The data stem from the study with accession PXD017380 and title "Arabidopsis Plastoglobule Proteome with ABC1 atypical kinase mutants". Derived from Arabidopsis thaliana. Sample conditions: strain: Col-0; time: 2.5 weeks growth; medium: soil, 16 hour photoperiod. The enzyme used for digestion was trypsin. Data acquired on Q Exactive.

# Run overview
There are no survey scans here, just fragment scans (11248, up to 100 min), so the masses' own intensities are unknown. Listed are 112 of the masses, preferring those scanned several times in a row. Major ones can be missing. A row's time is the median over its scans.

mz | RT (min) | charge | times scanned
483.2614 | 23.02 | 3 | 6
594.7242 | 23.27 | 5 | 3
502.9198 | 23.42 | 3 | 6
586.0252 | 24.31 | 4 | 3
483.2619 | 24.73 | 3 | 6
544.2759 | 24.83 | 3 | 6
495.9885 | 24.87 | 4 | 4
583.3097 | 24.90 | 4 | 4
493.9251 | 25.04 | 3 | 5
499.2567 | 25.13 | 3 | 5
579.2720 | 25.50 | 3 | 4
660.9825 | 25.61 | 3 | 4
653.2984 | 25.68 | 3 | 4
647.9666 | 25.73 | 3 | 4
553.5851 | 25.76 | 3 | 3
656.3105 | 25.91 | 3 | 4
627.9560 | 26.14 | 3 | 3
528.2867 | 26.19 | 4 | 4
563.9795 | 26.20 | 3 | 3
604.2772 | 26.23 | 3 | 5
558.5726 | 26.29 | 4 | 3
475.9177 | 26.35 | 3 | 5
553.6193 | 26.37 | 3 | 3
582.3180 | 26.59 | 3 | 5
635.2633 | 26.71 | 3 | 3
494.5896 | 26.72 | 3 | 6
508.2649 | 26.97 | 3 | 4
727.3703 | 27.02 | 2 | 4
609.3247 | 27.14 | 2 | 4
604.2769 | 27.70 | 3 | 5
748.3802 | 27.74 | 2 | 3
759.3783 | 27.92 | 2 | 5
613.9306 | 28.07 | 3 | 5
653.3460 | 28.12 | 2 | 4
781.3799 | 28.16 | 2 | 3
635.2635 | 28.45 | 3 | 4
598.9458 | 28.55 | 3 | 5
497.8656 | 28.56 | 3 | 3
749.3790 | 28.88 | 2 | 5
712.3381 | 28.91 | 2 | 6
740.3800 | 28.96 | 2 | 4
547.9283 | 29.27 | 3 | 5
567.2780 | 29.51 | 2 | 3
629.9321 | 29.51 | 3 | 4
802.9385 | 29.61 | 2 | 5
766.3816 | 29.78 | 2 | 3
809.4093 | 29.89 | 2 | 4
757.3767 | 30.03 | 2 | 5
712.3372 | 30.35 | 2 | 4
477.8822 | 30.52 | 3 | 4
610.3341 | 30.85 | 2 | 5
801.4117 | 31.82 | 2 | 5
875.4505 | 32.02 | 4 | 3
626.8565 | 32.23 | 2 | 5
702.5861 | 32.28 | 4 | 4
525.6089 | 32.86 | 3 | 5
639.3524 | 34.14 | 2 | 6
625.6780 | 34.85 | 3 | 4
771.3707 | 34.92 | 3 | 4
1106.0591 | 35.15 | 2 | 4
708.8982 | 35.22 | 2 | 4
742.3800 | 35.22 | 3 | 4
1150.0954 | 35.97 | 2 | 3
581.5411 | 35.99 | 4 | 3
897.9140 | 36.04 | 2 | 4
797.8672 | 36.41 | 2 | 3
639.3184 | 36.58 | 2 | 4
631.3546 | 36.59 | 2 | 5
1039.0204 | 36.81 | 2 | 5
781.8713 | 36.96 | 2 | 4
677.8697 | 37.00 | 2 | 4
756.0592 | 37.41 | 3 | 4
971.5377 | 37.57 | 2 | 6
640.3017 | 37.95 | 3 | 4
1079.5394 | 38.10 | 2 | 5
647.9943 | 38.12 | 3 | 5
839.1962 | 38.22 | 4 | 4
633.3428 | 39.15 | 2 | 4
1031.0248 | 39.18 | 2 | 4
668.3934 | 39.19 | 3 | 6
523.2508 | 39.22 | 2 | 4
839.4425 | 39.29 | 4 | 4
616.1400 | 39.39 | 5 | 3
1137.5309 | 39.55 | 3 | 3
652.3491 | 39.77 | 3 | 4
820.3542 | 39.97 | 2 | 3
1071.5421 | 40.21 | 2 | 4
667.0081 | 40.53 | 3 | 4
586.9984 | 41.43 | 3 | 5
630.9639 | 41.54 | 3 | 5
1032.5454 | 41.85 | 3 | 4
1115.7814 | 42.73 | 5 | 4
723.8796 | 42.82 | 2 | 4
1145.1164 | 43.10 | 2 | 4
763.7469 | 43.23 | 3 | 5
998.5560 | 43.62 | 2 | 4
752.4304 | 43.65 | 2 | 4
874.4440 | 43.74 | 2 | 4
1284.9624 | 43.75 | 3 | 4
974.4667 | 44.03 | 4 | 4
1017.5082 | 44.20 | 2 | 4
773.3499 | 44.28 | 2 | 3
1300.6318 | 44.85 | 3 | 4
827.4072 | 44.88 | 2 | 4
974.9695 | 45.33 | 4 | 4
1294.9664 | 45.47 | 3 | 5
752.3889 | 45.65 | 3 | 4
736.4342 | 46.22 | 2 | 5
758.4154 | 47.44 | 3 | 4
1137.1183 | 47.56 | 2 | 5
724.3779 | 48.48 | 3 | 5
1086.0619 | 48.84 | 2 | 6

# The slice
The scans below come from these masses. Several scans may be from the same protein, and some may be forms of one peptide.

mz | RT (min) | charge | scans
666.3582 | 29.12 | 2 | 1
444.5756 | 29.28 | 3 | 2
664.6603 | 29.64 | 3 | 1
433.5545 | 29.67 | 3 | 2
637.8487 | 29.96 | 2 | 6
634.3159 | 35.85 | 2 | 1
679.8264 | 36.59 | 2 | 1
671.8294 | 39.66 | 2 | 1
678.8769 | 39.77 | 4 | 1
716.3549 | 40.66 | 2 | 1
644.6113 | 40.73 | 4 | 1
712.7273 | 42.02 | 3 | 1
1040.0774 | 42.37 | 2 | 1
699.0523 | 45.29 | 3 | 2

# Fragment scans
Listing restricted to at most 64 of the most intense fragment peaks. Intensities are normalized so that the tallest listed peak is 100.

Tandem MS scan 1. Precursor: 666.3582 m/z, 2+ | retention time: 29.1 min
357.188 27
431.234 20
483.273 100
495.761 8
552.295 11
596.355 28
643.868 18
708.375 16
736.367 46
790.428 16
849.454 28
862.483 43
Peak labels: y8 2+ 431.234, y5 483.273, y9 2+ 495.761, y10 2+ 552.295, y6 596.355, a6 708.375, b6 736.367, y7 790.428, b7 849.454
Top hit: DLLEAH(+57.02)IPPGGR [favoured, 75%]; anything else [outside chance, 25%]
Protein: Photosystem I P700 chlorophyll a apoprotein A2 (psaB, P56767), if the peptide is right

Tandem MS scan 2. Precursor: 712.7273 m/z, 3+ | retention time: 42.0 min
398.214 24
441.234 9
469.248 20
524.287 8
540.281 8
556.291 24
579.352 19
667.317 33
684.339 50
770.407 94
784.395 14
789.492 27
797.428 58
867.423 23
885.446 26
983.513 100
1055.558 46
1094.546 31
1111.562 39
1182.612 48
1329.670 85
Peak labels: y3 398.214, y4 469.248, y5 556.291, b5-H2O 579.352, y6-NH3 667.317, y6 684.339, y13 2+ 770.407, b7-H2O 789.492, y7 797.428, y8 983.513, y9-NH3 1094.546, y9 1111.562, y10 1182.612, y11 1329.670
Top hit: QILIEPIFAQWIQSAH(+57.02)GK [favoured, 65%]; QILIEPIFAQWIQSAHGK(+57.02) [outside chance, 5%]; anything else [outside chance, 30%]
Localization is not certain.
Protein: Photosystem I P700 chlorophyll a apoprotein A2 (psaB, P56767), if the peptide is right

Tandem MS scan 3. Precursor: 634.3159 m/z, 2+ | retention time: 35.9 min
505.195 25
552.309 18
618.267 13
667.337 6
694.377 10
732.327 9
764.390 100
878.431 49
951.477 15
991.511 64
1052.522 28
Peak labels: internal PDEY 505.195, y4 552.309, y5 667.337, y6 764.390, y7 878.431, y8 991.511
Top hit: FELNPDEYIK [secure, 99%]
Protein: Jacalin-related lectin 23 (JAL23, O80948)

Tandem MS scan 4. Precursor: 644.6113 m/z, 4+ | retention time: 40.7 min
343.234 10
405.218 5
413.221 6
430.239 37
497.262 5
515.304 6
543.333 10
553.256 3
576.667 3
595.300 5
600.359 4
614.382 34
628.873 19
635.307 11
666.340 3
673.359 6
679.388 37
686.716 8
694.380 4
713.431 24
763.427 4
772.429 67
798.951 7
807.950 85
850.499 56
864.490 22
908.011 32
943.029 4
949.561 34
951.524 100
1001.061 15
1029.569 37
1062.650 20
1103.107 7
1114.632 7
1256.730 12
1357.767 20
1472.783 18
Peak labels: internal SGLF 405.218, y4-NH3 413.221, y4 430.239, y5 543.333, y16 3+ 576.667, y11 2+ 600.359, y12 2+ 628.873, y13 2+ 679.388, y20 3+ 686.716, y7 713.431, y14-H2O 2+ 763.427, y14 2+ 772.429, y15-H2O 2+ 798.951, y15 2+ 807.950, y8 850.499, y16 2+ 864.490, y17 2+ 908.011, y18-NH3 2+ 943.029, y9 949.561, y18 2+ 951.524, y19 2+ 1001.061, y20 2+ 1029.569, y10 1062.650, y21 2+ 1103.107, y12 1256.730, y13 1357.767
Top hit: LSGLFGVSSLAWTGHLVHVAIPASR [secure, 99%]
Protein: Photosystem I P700 chlorophyll a apoprotein A2 (psaB, P56767)

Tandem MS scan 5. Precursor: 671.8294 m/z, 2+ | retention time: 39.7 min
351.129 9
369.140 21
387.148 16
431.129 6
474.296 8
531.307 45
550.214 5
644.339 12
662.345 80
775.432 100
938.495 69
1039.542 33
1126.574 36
Peak labels: b4-H2O 387.148, y4 531.307, b5-H2O 550.214, y5 662.345, y6 775.432, y7 938.495, y8 1039.542, y9 1126.574
Top hit: ESSTYLMGWLR [secure, 99%]
Protein: Photosystem I P700 chlorophyll a apoprotein A2 (psaB, P56767)

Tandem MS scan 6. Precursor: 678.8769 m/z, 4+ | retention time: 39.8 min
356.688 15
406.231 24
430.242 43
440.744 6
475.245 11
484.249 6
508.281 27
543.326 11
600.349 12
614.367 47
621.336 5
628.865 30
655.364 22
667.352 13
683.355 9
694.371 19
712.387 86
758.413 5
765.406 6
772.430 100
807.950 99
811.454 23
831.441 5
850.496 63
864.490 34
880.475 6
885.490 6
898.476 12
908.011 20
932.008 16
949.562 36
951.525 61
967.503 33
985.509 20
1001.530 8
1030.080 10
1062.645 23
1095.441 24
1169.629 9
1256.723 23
Compared with scan 4, the neutral mass is about 137.06 Da heavier. Recurring here: scan 4's y11 2+, y12, y12 2+, y14 2+, y15 2+, y16 2+, y17 2+ and y18 2+.
Peak labels: b7 2+ 356.688, b8 2+ 406.231, y4 430.242, b9-H2O 2+ 440.744, b10-H2O 2+ 484.249, b5 508.281, y5 543.326, y11 2+ 600.349, y6 614.367, y12 2+ 628.865, b6 655.364, b19 3+ 667.352, b7-H2O 694.371, b7 712.387, y14 2+ 772.430, y15 2+ 807.950, b8 811.454, y8 850.496, y16 2+ 864.490, b9-H2O 880.475, b9 898.476, y17 2+ 908.011, b18 2+ 932.008, y9 949.562, y18 2+ 951.525, b10-H2O 967.503, b10 985.509, y10 1062.645, b12 1169.629, y12 1256.723
Top hit: HLSGLFGVSSLAWTGHLVHVAIPASR [secure, 99%]
Protein: Photosystem I P700 chlorophyll a apoprotein A2 (psaB, P56767)

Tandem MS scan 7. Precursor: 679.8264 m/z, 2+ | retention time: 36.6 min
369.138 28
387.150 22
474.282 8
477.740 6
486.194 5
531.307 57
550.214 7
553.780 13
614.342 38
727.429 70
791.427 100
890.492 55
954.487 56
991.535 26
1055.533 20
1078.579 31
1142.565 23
Compared with scan 5, the neutral mass is about 15.99 Da heavier. Shared peaks include that scan's y4. Shifted by that mass: that scan's y6 to 791.427, y7 to 954.487, y8 to 1055.533, y9 to 1142.565.
Peak labels: b4-H2O 387.150, y3 474.282, y4 531.307, b5-H2O 550.214, y5-CH4SO 614.342, y6-CH4SO 727.429, y6 791.427, y7-CH4SO 890.492, y7 954.487, y8-CH4SO 991.535, y8 1055.533, y9 1142.565
Top hit: ESSTYLM(+15.99)GWLR [secure, 99%]
Protein: Photosystem I P700 chlorophyll a apoprotein A2 (psaB, P56767)

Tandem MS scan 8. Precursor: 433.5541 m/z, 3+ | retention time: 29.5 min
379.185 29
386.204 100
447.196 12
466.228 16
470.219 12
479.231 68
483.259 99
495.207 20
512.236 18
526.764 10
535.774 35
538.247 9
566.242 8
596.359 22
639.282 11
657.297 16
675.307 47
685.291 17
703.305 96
Peak labels: y9 2+ 479.231, b4 495.207, y10-H2O 2+ 526.764, y10 2+ 535.774, a5 538.247, b5 566.242, y6 596.359, a6 675.307, b6-H2O 685.291, b6 703.305
Top hit: DLLEAHIPPGGR plus an aluminium ion in place of three protons (+23.958 Da), site not determined [probable, 90%]
Protein: Photosystem I P700 chlorophyll a apoprotein A2 (psaB, P56767)

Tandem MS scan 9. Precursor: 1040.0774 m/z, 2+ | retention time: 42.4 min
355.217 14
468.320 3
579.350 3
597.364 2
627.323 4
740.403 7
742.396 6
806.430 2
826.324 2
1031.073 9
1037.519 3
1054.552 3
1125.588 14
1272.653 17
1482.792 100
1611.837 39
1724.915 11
Peak labels: b4 468.320, b5-H2O 579.350, b5 597.364, y6 627.323, y7 740.403, y14 2+ 806.430, p-H2O 2+ 1031.073, y9-NH3 1037.519, y9 1054.552, y10 1125.588, y11 1272.653, y13 1482.792, y14 1611.837, y15 1724.915
Top hit: QILIEPIFAQWIQSAHGK [probable, 90%]
Protein: Photosystem I P700 chlorophyll a apoprotein A2 (psaB, P56767)

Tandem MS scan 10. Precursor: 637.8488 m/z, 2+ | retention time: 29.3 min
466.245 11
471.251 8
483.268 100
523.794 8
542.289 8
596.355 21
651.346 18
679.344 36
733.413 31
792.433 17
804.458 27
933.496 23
Relative to scan 8, the neutral mass is about 23.96 Da lighter. Recurring here: that scan's y6. Shifted by that mass, divided by the ion's charge: scan 8's b4 to 471.251, b5 to 542.289, b6 to 679.344, y10 2+ to 523.794.
Peak labels: y5-NH3 466.245, b4 471.251, y5 483.268, y10 2+ 523.794, b5 542.289, y6 596.355, a6 651.346, b6 679.344, y7 733.413, b7 792.433, y8 804.458, y9 933.496
Top hit: DLLEAHIPPGGR [secure, 99%]
Protein: Photosystem I P700 chlorophyll a apoprotein A2 (psaB, P56767)

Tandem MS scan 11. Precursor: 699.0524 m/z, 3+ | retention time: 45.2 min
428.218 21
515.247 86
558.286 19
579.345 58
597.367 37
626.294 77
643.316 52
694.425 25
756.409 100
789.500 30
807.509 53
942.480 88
Peak labels: y4 428.218, y5 515.247, b5-H2O 579.345, b5 597.367, y6-NH3 626.294, y6 643.316, b6 694.425, y7 756.409, b7-H2O 789.500, b7 807.509, y8 942.480
Top hit: QILIEPIFAQWIQSAH(+15.99)GK [outside chance, 25%]; anything else [favoured, 75%]
Protein: Photosystem I P700 chlorophyll a apoprotein A2 (psaB, P56767), if the peptide is right

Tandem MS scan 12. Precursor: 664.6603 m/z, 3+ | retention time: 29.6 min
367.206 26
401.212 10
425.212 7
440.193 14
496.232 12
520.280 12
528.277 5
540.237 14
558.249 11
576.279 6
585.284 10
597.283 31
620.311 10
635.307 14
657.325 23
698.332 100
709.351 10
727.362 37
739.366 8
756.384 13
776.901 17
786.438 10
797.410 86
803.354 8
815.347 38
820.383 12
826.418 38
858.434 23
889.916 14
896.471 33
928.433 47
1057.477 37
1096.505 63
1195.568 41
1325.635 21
Peak labels: y4 496.232, internal EYVK 520.280, b9-NH3 2+ 540.237, y5 597.283, y6 698.332, y13 2+ 727.362, y14 2+ 776.901, y7 797.410, y15 2+ 858.434, y8 896.471, b9 1096.505, b10 1195.568, y12 1325.635
Top hit: FEYVKEDGQVVTTEYGK [secure, 99%]
Protein: Jacalin-related lectin 23 (JAL23, O80948)

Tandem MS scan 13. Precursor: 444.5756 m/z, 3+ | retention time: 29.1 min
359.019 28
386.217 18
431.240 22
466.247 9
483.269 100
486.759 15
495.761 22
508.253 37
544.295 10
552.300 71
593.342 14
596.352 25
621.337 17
Against scan 10, the neutral mass is about 57.02 Da heavier. Shared peaks include scan 10's y5 and y6. Moved by the same mass, divided by the ion's charge: scan 10's y10 2+ to 552.300.
Peak labels: y4 386.217, y8 2+ 431.240, y5-NH3 466.247, y5 483.269, y9-H2O 2+ 486.759, y9 2+ 495.761, internal LEAH(+57.02) 508.253, y10 2+ 552.300, y6 596.352
Top hit: DLLEAH(+57.02)IPPGGR [favoured, 70%]; anything else [outside chance, 30%]
Protein: Photosystem I P700 chlorophyll a apoprotein A2 (psaB, P56767), if the peptide is right

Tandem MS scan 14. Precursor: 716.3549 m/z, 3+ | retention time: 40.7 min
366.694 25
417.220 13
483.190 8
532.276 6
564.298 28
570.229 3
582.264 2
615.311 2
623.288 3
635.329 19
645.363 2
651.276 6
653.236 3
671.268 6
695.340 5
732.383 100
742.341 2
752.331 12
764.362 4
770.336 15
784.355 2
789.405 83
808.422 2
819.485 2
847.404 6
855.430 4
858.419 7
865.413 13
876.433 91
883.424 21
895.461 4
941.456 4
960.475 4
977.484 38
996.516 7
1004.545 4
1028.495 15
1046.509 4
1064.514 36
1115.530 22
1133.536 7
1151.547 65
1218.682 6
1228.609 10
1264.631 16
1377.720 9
Peak labels: y7 2+ 366.694, y4 417.220, internal YGFD 483.190, y5 564.298, y6 635.329, b6 671.268, y7 732.383, a7 742.341, b7-H2O 752.331, b7 770.336, y8 789.405, a8 855.430, y9-H2O 858.419, b8-H2O 865.413, y9 876.433, b8 883.424, y10 977.484, b9 996.516, y11-H2O 1046.509, y11 1064.514, y12-H2O 1133.536, y12 1151.547, y13 1264.631, y14 1377.720
Top hit: TSYGFDVLLSSTSGPAFNAGR [secure, 99%]
Protein: Photosystem I P700 chlorophyll a apoprotein A2 (psaB, P56767)

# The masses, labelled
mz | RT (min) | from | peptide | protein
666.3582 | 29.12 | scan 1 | DLLEAH(+57.02)IPPGGR (uncertain) | psaB, if the peptide is right
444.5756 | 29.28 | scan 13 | DLLEAH(+57.02)IPPGGR (uncertain) | psaB, if the peptide is right
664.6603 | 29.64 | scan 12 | FEYVKEDGQVVTTEYGK | JAL23
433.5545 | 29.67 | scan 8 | DLLEAHIPPGGR and an aluminium ion in place of three protons (+23.958 Da), position not fixed by the fragments | psaB
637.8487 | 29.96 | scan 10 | DLLEAHIPPGGR | psaB
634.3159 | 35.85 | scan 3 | FELNPDEYIK | JAL23
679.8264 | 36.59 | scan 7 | ESSTYLM(+15.99)GWLR | psaB
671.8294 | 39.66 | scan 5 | ESSTYLMGWLR | psaB
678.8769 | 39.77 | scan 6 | HLSGLFGVSSLAWTGHLVHVAIPASR | psaB
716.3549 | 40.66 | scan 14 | TSYGFDVLLSSTSGPAFNAGR | psaB
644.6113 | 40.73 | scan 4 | LSGLFGVSSLAWTGHLVHVAIPASR | psaB
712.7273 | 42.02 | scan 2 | QILIEPIFAQWIQSAH(+57.02)GK (uncertain) | psaB, if the peptide is right
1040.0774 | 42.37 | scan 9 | QILIEPIFAQWIQSAHGK | psaB
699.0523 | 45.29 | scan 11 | QILIEPIFAQWIQSAH(+15.99)GK (only a guess) | psaB, if the peptide is right

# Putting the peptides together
- Scans 3 and 12: 2 peptides of Jacalin-related lectin 23 (JAL23, O80948). These scans cover residues 44-60 and 224-233 of its 459 residues.
- Scans 4, 5, 6, 7, 8, 9, 10 and 14: 6 peptides of Photosystem I P700 chlorophyll a apoprotein A2 (psaB, P56767). These scans cover residues 178-203, 303-314, 452-490 and 611-621 of its 734 residues. Scans 1, 2, 11 and 13 may belong here too.